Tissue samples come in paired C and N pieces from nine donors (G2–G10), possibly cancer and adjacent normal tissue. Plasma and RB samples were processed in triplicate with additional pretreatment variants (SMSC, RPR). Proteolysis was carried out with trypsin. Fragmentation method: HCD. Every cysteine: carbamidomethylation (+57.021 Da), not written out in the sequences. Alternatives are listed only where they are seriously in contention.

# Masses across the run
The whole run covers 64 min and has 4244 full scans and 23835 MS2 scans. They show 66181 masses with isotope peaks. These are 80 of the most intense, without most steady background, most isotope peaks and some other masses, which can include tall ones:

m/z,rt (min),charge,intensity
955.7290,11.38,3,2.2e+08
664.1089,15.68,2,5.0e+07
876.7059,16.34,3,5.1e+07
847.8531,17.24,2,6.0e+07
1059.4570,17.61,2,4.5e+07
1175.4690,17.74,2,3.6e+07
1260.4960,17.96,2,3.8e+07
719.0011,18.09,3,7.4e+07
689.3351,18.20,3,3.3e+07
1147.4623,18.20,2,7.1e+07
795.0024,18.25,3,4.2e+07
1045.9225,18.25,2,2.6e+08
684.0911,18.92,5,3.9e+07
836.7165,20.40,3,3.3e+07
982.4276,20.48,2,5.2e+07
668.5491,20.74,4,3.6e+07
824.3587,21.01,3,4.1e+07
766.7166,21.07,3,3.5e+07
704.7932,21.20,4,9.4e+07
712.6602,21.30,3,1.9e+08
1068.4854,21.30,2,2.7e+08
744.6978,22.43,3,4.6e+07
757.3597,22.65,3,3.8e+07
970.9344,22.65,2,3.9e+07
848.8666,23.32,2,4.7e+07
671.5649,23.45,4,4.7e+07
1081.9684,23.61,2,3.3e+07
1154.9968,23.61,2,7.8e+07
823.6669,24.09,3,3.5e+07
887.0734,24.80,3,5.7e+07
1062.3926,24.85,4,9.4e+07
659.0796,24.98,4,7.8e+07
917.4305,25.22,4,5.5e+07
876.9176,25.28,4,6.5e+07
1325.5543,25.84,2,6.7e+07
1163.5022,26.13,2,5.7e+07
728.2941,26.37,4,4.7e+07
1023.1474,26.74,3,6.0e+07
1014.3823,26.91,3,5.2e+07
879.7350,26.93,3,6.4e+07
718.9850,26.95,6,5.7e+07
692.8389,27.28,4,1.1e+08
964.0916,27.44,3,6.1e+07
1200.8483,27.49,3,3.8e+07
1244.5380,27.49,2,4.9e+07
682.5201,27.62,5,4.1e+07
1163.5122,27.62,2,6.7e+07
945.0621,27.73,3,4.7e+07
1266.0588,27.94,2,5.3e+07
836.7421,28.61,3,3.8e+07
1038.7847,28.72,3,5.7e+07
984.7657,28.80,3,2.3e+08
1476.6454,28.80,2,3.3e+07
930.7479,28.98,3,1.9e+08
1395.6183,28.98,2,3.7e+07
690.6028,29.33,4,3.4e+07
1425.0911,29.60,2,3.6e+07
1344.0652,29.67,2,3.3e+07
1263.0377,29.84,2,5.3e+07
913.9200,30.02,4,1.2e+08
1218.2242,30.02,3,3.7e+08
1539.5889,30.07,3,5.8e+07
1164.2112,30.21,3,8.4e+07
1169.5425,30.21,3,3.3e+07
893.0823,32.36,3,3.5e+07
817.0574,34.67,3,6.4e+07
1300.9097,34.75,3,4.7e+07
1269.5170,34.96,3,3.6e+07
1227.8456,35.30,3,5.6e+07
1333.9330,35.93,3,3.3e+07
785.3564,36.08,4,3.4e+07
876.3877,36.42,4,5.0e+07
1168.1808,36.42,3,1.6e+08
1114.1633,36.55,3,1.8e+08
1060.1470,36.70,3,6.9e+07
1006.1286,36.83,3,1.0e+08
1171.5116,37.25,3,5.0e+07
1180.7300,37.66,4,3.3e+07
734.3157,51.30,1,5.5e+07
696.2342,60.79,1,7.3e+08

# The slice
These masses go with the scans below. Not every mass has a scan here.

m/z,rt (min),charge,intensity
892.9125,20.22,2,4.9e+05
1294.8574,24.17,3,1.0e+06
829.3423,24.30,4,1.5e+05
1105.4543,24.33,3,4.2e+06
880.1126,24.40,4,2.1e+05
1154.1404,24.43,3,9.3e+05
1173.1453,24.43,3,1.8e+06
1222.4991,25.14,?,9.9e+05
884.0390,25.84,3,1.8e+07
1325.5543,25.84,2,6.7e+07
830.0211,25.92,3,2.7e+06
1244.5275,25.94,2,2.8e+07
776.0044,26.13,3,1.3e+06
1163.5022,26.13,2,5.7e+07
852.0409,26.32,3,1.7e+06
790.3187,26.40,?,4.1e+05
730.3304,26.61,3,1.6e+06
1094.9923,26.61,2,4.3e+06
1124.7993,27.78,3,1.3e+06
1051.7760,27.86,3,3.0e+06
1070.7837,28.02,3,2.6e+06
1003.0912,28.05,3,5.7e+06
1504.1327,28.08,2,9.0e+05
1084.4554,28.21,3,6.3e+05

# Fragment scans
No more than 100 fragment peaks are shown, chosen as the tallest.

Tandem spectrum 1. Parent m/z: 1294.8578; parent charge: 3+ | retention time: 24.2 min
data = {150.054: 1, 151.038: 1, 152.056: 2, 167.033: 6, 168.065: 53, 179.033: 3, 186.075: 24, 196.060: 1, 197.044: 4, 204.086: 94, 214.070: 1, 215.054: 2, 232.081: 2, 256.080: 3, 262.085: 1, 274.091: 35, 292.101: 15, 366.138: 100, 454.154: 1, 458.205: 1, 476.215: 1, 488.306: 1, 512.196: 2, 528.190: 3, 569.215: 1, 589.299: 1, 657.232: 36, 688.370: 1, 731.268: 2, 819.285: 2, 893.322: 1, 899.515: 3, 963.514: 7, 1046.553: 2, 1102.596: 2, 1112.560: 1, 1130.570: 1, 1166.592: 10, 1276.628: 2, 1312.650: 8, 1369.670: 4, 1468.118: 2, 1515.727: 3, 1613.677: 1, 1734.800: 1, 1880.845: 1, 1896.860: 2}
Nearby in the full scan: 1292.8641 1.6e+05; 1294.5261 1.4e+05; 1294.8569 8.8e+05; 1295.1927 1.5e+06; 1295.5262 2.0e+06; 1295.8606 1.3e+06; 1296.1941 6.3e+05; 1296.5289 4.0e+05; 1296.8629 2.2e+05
Ranking: {"N[+2919.0419]M[+15.9949]TLLVEK": "highly likely"}
Peaks accounted for:
HexNAc-2H2O oxonium 168.065
HexNAc-H2O oxonium 186.075
HexNAc oxonium 204.086
b2 262.085
NeuAc-H2O oxonium 274.091
NeuAc oxonium 292.101
HexHexNAc oxonium 366.138
b4-18 458.205
b4 476.215
y4 488.306
HexHexNAcFuc oxonium 512.196
Hex2HexNAc oxonium 528.190
b5 589.299
HexHexNAcNeuAc oxonium 657.232
b6 688.370
Y0 963.514
Y1 1166.592
Y1+Fuc 1312.650
Y2 1369.670
Y2+Fuc 1515.727

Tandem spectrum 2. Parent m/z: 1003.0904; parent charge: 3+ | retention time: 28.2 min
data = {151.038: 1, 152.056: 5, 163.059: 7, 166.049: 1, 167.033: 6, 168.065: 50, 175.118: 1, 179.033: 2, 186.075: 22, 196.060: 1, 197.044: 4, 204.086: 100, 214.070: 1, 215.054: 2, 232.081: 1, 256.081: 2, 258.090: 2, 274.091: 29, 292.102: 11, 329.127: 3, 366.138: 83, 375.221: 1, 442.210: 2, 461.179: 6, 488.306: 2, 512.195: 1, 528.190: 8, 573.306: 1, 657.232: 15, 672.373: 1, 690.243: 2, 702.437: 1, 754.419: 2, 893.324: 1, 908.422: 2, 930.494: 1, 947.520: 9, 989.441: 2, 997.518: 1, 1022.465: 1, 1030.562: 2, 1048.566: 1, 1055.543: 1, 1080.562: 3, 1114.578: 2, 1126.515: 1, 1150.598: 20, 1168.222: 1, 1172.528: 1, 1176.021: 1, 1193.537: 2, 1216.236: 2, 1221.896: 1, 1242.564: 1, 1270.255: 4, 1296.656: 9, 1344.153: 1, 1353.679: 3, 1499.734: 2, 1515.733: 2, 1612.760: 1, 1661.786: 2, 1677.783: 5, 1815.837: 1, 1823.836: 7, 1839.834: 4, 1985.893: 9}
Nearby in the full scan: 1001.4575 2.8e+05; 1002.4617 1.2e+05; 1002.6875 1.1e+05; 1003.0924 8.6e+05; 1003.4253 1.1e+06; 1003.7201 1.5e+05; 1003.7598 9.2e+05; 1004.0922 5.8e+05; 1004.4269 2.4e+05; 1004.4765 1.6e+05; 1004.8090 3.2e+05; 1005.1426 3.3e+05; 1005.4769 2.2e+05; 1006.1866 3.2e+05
Ranking: {"N[+2059.7349]MTLLVEK": "highly likely"}
Peaks accounted for:
HexNAc-2H2O oxonium 168.065
HexNAc-H2O oxonium 186.075
HexNAc oxonium 204.086
NeuAc-H2O oxonium 274.091
NeuAc oxonium 292.102
b3-18 329.127
HexHexNAc oxonium 366.138
y3 375.221
b4-18 442.210
y4 488.306
HexHexNAcFuc oxonium 512.195
Hex2HexNAc oxonium 528.190
b5 573.306
HexHexNAcNeuAc oxonium 657.232
b6 672.373
y6 702.437
Y0 947.520
Y1 1150.598
Y1+Fuc 1296.656
Y2 1353.679
Y2+Fuc 1499.734
Y3 1515.733
Y4 1677.783
Y5 1839.834

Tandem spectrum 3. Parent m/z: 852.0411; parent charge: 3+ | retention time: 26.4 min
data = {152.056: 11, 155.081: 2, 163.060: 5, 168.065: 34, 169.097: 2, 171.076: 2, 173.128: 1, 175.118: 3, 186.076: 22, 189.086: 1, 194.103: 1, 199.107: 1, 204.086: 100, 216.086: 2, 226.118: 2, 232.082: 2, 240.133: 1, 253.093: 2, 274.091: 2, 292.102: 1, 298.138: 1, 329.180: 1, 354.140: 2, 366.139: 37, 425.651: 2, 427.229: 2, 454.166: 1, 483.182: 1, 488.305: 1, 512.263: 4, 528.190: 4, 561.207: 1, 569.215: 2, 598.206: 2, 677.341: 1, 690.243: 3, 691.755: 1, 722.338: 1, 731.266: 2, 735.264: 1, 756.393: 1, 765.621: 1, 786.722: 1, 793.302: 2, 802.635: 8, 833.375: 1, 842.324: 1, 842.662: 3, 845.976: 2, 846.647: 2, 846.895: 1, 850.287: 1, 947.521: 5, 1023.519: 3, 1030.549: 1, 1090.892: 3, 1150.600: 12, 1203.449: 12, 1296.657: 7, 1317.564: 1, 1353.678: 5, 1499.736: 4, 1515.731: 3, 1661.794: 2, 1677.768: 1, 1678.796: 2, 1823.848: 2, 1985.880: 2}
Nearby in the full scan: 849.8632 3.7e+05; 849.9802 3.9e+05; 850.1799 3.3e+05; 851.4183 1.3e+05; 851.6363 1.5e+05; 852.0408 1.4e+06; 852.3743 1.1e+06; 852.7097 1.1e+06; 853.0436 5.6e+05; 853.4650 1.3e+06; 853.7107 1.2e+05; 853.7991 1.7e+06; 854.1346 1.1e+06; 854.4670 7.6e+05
Ranking: none found

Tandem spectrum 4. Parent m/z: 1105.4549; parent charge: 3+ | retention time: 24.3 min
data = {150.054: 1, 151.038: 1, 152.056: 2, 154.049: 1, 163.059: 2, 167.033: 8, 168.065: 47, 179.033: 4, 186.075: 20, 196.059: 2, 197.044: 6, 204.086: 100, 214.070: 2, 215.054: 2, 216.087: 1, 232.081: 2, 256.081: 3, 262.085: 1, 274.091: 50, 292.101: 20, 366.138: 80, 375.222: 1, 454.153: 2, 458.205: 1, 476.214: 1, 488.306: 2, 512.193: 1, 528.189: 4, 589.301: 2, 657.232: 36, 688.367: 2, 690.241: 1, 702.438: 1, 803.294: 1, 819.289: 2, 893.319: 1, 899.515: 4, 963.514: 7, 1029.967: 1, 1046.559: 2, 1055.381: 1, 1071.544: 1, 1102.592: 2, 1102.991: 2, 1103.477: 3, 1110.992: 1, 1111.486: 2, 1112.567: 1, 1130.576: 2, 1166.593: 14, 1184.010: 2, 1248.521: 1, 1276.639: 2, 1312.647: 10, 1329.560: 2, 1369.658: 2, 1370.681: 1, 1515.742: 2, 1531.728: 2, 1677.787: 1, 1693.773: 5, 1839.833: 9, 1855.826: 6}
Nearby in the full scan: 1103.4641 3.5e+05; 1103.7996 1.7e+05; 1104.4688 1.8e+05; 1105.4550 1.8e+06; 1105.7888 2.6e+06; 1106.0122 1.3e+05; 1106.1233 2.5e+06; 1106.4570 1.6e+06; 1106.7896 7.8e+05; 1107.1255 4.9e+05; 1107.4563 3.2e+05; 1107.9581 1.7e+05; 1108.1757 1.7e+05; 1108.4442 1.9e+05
Ranking: {"N[+2350.8304]M[+15.9949]TLLVEK": "highly likely"}
Peaks accounted for:
HexNAc-2H2O oxonium 168.065
HexNAc-H2O oxonium 186.075
HexNAc oxonium 204.086
b2 262.085
NeuAc-H2O oxonium 274.091
NeuAc oxonium 292.101
HexHexNAc oxonium 366.138
y3 375.222
b4-18 458.205
b4 476.214
y4 488.306
HexHexNAcFuc oxonium 512.193
Hex2HexNAc oxonium 528.189
b5 589.301
HexHexNAcNeuAc oxonium 657.232
b6 688.367
y6 702.438
Y0 963.514
Y1 1166.593
Y1+Fuc 1312.647
Y2 1369.658
Y2+Fuc 1515.742
Y3 1531.728
Y4 1693.773
Y5 1855.826

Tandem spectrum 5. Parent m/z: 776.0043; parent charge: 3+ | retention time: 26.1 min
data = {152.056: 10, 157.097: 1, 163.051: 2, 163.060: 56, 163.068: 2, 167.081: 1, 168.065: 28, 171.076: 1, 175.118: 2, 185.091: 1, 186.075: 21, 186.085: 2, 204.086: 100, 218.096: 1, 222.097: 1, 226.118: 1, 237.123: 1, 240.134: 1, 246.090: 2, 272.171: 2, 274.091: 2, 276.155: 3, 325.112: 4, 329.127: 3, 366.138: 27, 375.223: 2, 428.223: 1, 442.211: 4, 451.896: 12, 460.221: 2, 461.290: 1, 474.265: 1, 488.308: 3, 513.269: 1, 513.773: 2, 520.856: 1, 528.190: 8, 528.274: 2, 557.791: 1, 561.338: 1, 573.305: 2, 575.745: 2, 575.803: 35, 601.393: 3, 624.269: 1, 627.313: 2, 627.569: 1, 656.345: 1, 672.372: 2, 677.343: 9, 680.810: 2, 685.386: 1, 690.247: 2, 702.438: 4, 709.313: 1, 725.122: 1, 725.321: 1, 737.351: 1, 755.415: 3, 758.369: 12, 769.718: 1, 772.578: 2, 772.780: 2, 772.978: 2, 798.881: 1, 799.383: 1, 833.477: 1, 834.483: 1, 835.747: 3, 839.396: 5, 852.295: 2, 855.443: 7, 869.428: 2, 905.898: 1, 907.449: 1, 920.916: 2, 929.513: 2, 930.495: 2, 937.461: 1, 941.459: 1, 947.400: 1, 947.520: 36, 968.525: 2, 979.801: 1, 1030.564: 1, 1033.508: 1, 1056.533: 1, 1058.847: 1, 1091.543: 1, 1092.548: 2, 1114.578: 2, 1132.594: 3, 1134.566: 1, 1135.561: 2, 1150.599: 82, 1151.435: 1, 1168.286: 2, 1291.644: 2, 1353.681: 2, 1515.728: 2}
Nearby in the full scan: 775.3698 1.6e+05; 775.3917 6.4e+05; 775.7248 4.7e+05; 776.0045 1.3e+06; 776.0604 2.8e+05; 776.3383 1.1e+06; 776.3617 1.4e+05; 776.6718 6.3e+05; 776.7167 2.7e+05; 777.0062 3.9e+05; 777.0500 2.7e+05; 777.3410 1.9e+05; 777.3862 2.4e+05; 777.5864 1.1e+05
Ranking: {"N[+1378.4757]MTLLVEK": "highly likely"}
Peaks accounted for:
HexNAc-2H2O oxonium 168.065
HexNAc-H2O oxonium 186.075
HexNAc oxonium 204.086
a2 218.096
b2 246.090
y2 276.155
b3-18 329.127
HexHexNAc oxonium 366.138
y3 375.223
b4-18 442.211
Y2^3 451.896
b4 460.221
Y0^2 474.265
y4 488.308
Hex2HexNAc oxonium 528.190
b5 573.305
Y1^2 575.803
y5 601.393
b6 672.372
Y2^2 677.343
y6 702.438
Y3^2 758.369
y7 833.477
Y4^2 839.396
Y0 947.520
Y1 1150.599
Y2 1353.681
Y3 1515.728

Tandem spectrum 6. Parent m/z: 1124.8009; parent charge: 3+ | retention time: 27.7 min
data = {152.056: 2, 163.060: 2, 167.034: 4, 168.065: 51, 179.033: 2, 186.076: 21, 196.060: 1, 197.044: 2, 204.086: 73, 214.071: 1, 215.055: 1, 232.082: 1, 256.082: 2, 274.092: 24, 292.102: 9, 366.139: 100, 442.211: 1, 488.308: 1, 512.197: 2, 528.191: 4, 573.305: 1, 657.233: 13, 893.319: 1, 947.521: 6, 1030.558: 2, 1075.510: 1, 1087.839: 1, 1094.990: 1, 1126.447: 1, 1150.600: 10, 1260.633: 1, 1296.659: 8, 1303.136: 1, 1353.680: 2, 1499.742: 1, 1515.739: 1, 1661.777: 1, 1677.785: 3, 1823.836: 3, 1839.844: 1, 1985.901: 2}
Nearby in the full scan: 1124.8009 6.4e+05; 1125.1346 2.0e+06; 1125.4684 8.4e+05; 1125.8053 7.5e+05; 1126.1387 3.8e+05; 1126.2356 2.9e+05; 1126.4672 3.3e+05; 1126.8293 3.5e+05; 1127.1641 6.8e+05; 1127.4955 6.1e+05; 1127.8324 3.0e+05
Ranking: {"N[+2424.8671]MTLLVEK": "highly likely"}
Peaks accounted for:
HexNAc-2H2O oxonium 168.065
HexNAc-H2O oxonium 186.076
HexNAc oxonium 204.086
NeuAc-H2O oxonium 274.092
NeuAc oxonium 292.102
HexHexNAc oxonium 366.139
b4-18 442.211
y4 488.308
HexHexNAcFuc oxonium 512.197
Hex2HexNAc oxonium 528.191
b5 573.305
HexHexNAcNeuAc oxonium 657.233
Y0 947.521
Y1 1150.600
Y1+Fuc 1296.659
Y2 1353.680
Y2+Fuc 1499.742
Y3 1515.739
Y4 1677.785
Y5 1839.844

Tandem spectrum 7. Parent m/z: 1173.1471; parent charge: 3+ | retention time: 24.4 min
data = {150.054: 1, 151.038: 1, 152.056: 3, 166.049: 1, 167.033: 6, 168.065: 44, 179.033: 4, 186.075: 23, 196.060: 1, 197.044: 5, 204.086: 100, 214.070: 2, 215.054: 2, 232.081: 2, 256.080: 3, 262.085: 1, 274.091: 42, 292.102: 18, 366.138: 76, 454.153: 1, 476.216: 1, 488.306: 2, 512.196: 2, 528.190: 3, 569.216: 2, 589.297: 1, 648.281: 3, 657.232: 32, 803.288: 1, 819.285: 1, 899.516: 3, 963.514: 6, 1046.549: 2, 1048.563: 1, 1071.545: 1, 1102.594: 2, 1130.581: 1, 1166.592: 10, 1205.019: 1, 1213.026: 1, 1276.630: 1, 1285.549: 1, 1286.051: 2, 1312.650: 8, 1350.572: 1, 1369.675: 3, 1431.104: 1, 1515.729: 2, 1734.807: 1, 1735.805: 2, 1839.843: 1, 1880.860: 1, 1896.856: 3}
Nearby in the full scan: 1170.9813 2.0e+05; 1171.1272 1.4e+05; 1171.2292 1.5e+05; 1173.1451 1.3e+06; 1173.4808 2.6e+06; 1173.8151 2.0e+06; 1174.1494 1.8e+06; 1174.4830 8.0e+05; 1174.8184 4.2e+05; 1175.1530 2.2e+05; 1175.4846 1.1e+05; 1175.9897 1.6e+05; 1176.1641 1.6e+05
Ranking: {"N[+2553.9097]M[+15.9949]TLLVEK": "highly likely"}
Peaks accounted for:
HexNAc-2H2O oxonium 168.065
HexNAc-H2O oxonium 186.075
HexNAc oxonium 204.086
b2 262.085
NeuAc-H2O oxonium 274.091
NeuAc oxonium 292.102
HexHexNAc oxonium 366.138
b4 476.216
y4 488.306
HexHexNAcFuc oxonium 512.196
Hex2HexNAc oxonium 528.190
b5 589.297
HexHexNAcNeuAc oxonium 657.232
Y0 963.514
Y1 1166.592
Y1+Fuc 1312.650
Y2 1369.675
Y2+Fuc 1515.729

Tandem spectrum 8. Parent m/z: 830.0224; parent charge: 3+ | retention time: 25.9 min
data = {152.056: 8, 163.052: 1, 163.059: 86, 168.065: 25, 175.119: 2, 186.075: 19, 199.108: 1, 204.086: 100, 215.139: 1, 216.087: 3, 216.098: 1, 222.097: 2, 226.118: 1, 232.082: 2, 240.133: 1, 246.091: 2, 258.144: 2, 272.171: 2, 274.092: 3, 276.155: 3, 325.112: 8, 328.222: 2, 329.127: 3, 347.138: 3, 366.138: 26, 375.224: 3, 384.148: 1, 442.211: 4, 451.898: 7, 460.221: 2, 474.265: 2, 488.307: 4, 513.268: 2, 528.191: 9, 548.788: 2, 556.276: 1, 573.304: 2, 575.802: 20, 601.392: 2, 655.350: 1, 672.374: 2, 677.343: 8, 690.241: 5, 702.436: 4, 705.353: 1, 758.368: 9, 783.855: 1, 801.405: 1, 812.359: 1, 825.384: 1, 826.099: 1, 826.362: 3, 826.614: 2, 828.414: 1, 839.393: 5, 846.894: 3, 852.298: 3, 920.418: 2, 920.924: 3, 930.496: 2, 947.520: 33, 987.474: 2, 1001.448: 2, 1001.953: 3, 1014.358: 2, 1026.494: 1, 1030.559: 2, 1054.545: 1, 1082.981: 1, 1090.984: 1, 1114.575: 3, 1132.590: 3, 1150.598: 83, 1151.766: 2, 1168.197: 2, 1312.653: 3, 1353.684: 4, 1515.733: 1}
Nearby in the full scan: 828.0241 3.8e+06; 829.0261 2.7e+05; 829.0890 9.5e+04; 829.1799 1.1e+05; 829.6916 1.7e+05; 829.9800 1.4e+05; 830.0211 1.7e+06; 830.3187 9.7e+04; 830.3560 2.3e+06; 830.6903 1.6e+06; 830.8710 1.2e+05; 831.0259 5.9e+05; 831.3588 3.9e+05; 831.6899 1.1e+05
Ranking: {"N[+1540.5285]MTLLVEK": "highly likely"}
Peaks accounted for:
HexNAc-2H2O oxonium 168.065
HexNAc-H2O oxonium 186.075
HexNAc oxonium 204.086
TL internal 215.139
b2 246.091
y2-18 258.144
y2 276.155
TLL internal 328.222
b3-18 329.127
b3 347.138
HexHexNAc oxonium 366.138
y3 375.224
b4-18 442.211
Y2^3 451.898
b4 460.221
Y0^2 474.265
y4 488.307
Hex2HexNAc oxonium 528.191
b5-17 556.276
b5 573.304
Y1^2 575.802
y5 601.392
b6-17 655.350
b6 672.374
Y2^2 677.343
y6 702.436
Y3^2 758.368
Y4^2 839.393
Y5^2 920.418
Y5^2 iso1 920.924
Y0 947.520
Y1 1150.598
Y2 1353.684
Y3 1515.733

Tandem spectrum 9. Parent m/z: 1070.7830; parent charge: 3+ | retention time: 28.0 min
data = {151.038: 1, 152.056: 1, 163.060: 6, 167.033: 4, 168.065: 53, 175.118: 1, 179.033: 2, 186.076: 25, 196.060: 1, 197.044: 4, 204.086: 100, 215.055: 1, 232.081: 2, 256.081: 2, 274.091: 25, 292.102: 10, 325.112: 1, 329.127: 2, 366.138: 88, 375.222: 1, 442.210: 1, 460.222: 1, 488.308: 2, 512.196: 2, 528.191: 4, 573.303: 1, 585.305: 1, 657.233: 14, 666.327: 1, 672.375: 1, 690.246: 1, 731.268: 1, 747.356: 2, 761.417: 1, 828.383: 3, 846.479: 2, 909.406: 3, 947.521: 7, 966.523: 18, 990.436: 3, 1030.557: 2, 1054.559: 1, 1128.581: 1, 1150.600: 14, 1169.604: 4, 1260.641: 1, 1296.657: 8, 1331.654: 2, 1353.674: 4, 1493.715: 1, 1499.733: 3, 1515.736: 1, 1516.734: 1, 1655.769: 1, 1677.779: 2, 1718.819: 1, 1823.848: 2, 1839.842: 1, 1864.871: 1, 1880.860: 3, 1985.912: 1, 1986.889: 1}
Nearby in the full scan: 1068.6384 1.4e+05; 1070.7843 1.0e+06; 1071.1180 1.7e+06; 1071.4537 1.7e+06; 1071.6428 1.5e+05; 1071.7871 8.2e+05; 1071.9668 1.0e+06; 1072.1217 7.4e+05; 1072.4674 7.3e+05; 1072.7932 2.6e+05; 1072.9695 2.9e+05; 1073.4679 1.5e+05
Ranking: {"N[+2262.8143]MTLLVEK": "highly likely"}
Peaks accounted for:
HexNAc-2H2O oxonium 168.065
HexNAc-H2O oxonium 186.076
HexNAc oxonium 204.086
NeuAc-H2O oxonium 274.091
NeuAc oxonium 292.102
b3-18 329.127
HexHexNAc oxonium 366.138
y3 375.222
b4-18 442.210
b4 460.222
y4 488.308
HexHexNAcFuc oxonium 512.196
Hex2HexNAc oxonium 528.191
b5 573.303
HexHexNAcNeuAc oxonium 657.233
b6 672.375
Y0 947.521
Y1 1150.600
Y1+Fuc 1296.657
Y2 1353.674
Y2+Fuc 1499.733
Y3 1515.736
Y3 iso1 1516.734
Y4 1677.779
Y5 1839.842

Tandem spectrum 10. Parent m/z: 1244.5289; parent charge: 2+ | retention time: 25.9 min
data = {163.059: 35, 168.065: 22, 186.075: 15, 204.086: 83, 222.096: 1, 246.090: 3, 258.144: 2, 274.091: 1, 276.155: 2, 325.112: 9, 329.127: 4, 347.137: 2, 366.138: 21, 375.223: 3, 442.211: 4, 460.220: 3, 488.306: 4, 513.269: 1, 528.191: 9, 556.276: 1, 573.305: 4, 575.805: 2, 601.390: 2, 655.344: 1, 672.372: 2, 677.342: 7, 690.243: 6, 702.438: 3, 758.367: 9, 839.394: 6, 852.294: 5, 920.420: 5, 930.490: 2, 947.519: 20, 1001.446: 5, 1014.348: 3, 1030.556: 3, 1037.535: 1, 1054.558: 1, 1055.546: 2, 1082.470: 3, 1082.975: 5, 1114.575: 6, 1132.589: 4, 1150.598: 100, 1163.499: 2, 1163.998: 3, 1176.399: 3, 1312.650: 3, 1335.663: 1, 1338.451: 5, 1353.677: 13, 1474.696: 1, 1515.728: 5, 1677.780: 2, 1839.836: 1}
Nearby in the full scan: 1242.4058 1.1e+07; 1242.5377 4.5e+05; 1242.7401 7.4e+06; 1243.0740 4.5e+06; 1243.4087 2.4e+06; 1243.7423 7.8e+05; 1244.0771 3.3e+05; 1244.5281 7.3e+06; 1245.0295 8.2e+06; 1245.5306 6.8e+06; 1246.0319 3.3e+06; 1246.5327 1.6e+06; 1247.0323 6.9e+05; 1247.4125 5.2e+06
Ranking: {"N[+1540.5285]MTLLVEK": "highly likely"}
Peaks accounted for:
HexNAc-2H2O oxonium 168.065
HexNAc-H2O oxonium 186.075
HexNAc oxonium 204.086
b2 246.090
y2-18 258.144
y2 276.155
b3-18 329.127
b3 347.137
HexHexNAc oxonium 366.138
y3 375.223
b4-18 442.211
b4 460.220
y4 488.306
Hex2HexNAc oxonium 528.191
b5-17 556.276
b5 573.305
Y1^2 575.805
y5 601.390
b6-17 655.344
b6 672.372
Y2^2 677.342
y6 702.438
Y3^2 758.367
Y4^2 839.394
Y5^2 920.420
Y0 947.519
Y1 1150.598
Y2 1353.677
Y3 1515.728
Y4 1677.780
Y5 1839.836

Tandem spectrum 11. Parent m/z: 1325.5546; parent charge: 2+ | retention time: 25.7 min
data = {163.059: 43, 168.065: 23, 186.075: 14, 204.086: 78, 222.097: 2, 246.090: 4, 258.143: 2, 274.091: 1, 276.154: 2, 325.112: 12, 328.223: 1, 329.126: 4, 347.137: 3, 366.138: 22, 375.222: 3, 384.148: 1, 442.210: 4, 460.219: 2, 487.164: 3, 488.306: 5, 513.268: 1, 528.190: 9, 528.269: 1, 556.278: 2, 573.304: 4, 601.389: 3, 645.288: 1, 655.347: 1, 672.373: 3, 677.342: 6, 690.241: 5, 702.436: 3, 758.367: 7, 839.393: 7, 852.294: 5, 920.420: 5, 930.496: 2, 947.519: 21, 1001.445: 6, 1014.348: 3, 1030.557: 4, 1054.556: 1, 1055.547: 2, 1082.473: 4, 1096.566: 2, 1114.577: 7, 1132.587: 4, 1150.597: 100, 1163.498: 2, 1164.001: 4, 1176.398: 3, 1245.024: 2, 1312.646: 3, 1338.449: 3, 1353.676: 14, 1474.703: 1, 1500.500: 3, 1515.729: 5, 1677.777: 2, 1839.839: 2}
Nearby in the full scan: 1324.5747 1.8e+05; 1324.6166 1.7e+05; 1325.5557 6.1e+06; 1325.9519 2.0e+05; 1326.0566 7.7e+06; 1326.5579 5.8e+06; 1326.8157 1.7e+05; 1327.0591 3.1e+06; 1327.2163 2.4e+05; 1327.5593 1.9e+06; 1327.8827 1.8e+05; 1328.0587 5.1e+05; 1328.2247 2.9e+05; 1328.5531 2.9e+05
Ranking: {"N[+1702.5813]MTLLVEK": "highly likely"}
Peaks accounted for:
HexNAc-2H2O oxonium 168.065
HexNAc-H2O oxonium 186.075
HexNAc oxonium 204.086
b2 246.090
y2-18 258.143
y2 276.154
TLL internal 328.223
b3-18 329.126
b3 347.137
HexHexNAc oxonium 366.138
y3 375.222
b4-18 442.210
b4 460.219
y4 488.306
Hex2HexNAc oxonium 528.190
b5-17 556.278
b5 573.304
y5 601.389
b6-17 655.347
b6 672.373
Y2^2 677.342
y6 702.436
Y3^2 758.367
Y4^2 839.393
Y5^2 920.420
Y0 947.519
Y1 1150.597
Y2 1353.676
Y3 1515.729
Y4 1677.777
Y5 1839.839

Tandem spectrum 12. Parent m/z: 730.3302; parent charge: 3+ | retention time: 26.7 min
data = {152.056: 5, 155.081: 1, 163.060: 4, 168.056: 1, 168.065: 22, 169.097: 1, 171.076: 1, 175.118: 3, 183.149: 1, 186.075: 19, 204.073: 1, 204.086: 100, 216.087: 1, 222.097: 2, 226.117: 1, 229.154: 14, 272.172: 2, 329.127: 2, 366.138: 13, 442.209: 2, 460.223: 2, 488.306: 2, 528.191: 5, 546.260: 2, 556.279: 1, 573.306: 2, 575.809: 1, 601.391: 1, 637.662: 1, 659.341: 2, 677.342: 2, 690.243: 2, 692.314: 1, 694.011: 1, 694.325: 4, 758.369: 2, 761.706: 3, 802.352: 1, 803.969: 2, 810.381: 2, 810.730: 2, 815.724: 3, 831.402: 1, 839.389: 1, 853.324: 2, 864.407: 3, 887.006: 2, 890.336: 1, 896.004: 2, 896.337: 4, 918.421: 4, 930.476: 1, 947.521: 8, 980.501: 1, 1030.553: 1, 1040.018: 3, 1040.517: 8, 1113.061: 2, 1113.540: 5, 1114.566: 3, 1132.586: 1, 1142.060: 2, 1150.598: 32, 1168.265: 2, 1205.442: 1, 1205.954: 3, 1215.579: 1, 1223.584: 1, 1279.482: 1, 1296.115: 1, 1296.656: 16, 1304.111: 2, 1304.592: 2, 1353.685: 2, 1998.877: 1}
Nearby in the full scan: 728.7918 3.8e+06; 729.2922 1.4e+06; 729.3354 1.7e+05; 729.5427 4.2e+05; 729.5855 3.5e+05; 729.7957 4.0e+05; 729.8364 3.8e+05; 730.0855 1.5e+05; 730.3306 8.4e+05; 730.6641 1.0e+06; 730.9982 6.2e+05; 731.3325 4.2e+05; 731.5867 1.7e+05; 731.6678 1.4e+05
Ranking: {"N[+1241.4545]MTLLVEK": "highly likely"}
Peaks accounted for:
HexNAc-2H2O oxonium 168.065
HexNAc-H2O oxonium 186.075
HexNAc oxonium 204.086
b3-18 329.127
HexHexNAc oxonium 366.138
b4-18 442.209
b4 460.223
y4 488.306
Hex2HexNAc oxonium 528.191
b5-17 556.279
b5 573.306
Y1^2 575.809
y5 601.391
Y2^2 677.342
Y3^2 758.369
Y4^2 839.389
Y0 947.521
Y1 1150.598
Y1+Fuc 1296.656
Y2 1353.685

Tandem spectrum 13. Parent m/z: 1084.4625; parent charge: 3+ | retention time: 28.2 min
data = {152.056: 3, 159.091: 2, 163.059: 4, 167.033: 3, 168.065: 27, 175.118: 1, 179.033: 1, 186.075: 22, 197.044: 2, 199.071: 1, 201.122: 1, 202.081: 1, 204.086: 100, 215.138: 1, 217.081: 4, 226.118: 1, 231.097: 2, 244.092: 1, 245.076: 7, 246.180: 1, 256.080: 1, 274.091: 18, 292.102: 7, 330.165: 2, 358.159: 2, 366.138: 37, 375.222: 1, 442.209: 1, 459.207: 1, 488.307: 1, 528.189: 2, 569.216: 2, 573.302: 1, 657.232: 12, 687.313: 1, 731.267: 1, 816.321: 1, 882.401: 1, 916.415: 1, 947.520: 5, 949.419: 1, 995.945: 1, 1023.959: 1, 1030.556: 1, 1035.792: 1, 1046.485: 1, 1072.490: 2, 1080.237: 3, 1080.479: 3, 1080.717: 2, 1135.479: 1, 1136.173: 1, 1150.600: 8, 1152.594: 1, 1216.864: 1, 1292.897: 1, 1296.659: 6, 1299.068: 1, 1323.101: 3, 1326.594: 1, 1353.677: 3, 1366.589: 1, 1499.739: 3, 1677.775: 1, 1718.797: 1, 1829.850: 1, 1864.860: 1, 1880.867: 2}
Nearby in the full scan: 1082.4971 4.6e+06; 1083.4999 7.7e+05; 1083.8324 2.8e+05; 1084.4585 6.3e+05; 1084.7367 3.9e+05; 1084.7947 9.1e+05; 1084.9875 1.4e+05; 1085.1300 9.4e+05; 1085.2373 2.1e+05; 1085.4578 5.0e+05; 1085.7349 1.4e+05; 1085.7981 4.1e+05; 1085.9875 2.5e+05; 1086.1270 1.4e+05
Ranking: {"N[+2303.8409]MTLLVEK": "highly likely"}
Peaks accounted for:
HexNAc-2H2O oxonium 168.065
HexNAc-H2O oxonium 186.075
HexNAc oxonium 204.086
TL internal 215.138
NeuAc-H2O oxonium 274.091
NeuAc oxonium 292.102
HexHexNAc oxonium 366.138
y3 375.222
b4-18 442.209
y4 488.307
Hex2HexNAc oxonium 528.189
b5 573.302
HexHexNAcNeuAc oxonium 657.232
Y0 947.520
Y1 1150.600
Y1+Fuc 1296.659
Y2 1353.677
Y2+Fuc 1499.739
Y4 1677.775

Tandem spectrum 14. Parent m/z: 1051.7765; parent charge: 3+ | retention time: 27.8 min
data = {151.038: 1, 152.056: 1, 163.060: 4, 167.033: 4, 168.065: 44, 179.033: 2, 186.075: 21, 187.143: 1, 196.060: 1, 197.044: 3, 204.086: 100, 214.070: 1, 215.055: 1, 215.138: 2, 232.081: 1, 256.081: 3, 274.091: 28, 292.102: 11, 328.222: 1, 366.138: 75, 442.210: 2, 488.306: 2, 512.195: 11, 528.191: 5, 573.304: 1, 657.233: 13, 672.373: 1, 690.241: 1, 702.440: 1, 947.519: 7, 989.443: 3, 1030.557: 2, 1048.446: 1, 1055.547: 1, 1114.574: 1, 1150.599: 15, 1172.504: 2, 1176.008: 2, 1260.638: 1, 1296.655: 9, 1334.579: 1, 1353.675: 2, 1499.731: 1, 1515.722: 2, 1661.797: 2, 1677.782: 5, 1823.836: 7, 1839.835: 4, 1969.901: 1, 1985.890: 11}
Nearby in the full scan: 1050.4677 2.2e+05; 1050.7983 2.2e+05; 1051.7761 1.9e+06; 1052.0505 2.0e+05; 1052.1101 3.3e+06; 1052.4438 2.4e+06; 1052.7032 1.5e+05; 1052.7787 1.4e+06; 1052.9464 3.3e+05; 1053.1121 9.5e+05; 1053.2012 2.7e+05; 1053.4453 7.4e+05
Ranking: {"NMTLLVEK plus an N-glycan near 2206 Da; its composition is open": "highly likely"}
Peaks accounted for:
HexNAc-2H2O oxonium 168.065
HexNAc-H2O oxonium 186.075
TL-28 internal 187.143
HexNAc oxonium 204.086
TL internal 215.138
NeuAc-H2O oxonium 274.091
NeuAc oxonium 292.102
TLL internal 328.222
HexHexNAc oxonium 366.138
b4-18 442.210
y4 488.306
HexHexNAcFuc oxonium 512.195
Hex2HexNAc oxonium 528.191
b5 573.304
HexHexNAcNeuAc oxonium 657.233
b6 672.373
y6 702.440
Y0 947.519
Y1 1150.599
Y1+Fuc 1296.655
Y2 1353.675
Y2+Fuc 1499.731
Y3 1515.722
Y4 1677.782
Y5 1839.835

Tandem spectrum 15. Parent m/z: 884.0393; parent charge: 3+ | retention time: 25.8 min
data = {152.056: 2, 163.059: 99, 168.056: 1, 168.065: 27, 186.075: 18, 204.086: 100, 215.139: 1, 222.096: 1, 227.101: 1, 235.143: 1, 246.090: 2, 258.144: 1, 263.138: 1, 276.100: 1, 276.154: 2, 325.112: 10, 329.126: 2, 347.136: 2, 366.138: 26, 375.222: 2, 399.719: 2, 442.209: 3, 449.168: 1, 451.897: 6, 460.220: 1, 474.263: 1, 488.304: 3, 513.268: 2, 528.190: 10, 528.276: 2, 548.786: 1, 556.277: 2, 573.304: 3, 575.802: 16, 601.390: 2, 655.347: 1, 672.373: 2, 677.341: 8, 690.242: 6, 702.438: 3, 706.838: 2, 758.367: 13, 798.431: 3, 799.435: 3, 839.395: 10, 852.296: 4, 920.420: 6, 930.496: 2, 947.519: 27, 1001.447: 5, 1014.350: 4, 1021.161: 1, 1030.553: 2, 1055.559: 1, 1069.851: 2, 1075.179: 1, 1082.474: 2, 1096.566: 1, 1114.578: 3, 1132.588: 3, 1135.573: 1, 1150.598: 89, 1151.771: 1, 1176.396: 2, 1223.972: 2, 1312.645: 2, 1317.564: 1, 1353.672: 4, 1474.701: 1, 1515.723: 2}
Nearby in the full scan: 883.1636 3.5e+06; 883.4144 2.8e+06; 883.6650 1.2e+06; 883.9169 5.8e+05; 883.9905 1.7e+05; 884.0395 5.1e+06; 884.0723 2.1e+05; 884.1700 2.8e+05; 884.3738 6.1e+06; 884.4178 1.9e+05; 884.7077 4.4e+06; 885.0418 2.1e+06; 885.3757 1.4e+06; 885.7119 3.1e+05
Ranking: {"N[+1702.5813]MTLLVEK": "highly likely"}
Peaks accounted for:
HexNAc-2H2O oxonium 168.065
HexNAc-H2O oxonium 186.075
HexNAc oxonium 204.086
TL internal 215.139
b2 246.090
y2-18 258.144
y2 276.154
b3-18 329.126
b3 347.136
HexHexNAc oxonium 366.138
y3 375.222
b4-18 442.209
Y2^3 451.897
b4 460.220
Y0^2 474.263
y4 488.304
Hex2HexNAc oxonium 528.190
b5-17 556.277
b5 573.304
Y1^2 575.802
y5 601.390
b6-17 655.347
b6 672.373
Y2^2 677.341
y6 702.438
Y3^2 758.367
Y4^2 839.395
Y5^2 920.420
Y0 947.519
Y1 1150.598
Y2 1353.672
Y3 1515.723

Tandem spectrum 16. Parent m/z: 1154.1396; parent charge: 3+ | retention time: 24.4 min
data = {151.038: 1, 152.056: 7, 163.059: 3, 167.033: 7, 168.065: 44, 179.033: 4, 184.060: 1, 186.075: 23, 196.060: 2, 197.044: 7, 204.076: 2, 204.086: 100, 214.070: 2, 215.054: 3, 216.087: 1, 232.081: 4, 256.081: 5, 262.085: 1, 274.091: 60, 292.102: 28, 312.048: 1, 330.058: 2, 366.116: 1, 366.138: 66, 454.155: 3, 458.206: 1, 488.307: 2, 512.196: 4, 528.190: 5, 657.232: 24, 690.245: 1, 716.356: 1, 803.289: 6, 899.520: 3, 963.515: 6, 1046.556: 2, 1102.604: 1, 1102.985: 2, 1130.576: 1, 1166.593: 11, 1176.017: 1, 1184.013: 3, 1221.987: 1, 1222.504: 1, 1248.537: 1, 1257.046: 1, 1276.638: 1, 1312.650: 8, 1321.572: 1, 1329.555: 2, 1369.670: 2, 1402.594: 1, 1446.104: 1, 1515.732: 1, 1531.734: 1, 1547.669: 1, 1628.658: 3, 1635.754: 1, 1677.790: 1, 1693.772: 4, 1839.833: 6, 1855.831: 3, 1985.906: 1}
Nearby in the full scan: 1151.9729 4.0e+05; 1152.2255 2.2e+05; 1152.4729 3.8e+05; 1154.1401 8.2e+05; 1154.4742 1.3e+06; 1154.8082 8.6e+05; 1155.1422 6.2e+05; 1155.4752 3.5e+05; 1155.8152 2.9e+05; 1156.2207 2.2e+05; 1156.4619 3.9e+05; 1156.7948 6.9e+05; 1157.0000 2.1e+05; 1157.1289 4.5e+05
Ranking: {"NM[+15.9949]TLLVEK with an N-glycan of about 2497 Da, composition not settled": "highly likely"}
Peaks accounted for:
HexNAc-2H2O oxonium 168.065
HexNAc-H2O oxonium 186.075
HexNAc oxonium 204.086
b2 262.085
NeuAc-H2O oxonium 274.091
NeuAc oxonium 292.102
HexHexNAc oxonium 366.138
b4-18 458.206
y4 488.307
HexHexNAcFuc oxonium 512.196
Hex2HexNAc oxonium 528.190
HexHexNAcNeuAc oxonium 657.232
Y0 963.515
Y1 1166.593
Y1+Fuc 1312.650
Y2 1369.670
Y2+Fuc 1515.732
Y3 1531.734
Y4 1693.772
Y5 1855.831

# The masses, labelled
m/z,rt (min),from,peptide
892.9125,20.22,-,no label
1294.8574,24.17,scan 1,N[+2919.0419]M[+15.9949]TLLVEK
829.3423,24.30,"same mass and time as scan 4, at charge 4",N[+2350.8304]M[+15.9949]TLLVEK
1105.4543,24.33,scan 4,N[+2350.8304]M[+15.9949]TLLVEK
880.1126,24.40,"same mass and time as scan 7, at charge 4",N[+2553.9097]M[+15.9949]TLLVEK
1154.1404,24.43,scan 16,"NM[+15.9949]TLLVEK with an N-glycan of about 2497 Da, composition not settled"
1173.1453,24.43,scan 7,N[+2553.9097]M[+15.9949]TLLVEK
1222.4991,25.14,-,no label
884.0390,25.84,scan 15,N[+1702.5813]MTLLVEK
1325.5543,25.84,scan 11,N[+1702.5813]MTLLVEK
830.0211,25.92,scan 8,N[+1540.5285]MTLLVEK
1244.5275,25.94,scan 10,N[+1540.5285]MTLLVEK
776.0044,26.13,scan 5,N[+1378.4757]MTLLVEK
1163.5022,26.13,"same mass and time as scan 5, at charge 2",N[+1378.4757]MTLLVEK
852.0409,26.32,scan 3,no label
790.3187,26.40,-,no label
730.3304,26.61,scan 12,N[+1241.4545]MTLLVEK
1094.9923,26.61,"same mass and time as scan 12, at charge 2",N[+1241.4545]MTLLVEK
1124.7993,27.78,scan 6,N[+2424.8671]MTLLVEK
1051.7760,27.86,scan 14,"NMTLLVEK, glycosylated (about 2206 Da of glycan, composition uncertain)"
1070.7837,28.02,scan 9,N[+2262.8143]MTLLVEK
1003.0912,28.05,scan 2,N[+2059.7349]MTLLVEK
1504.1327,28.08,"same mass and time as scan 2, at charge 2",N[+2059.7349]MTLLVEK
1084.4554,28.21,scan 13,N[+2303.8409]MTLLVEK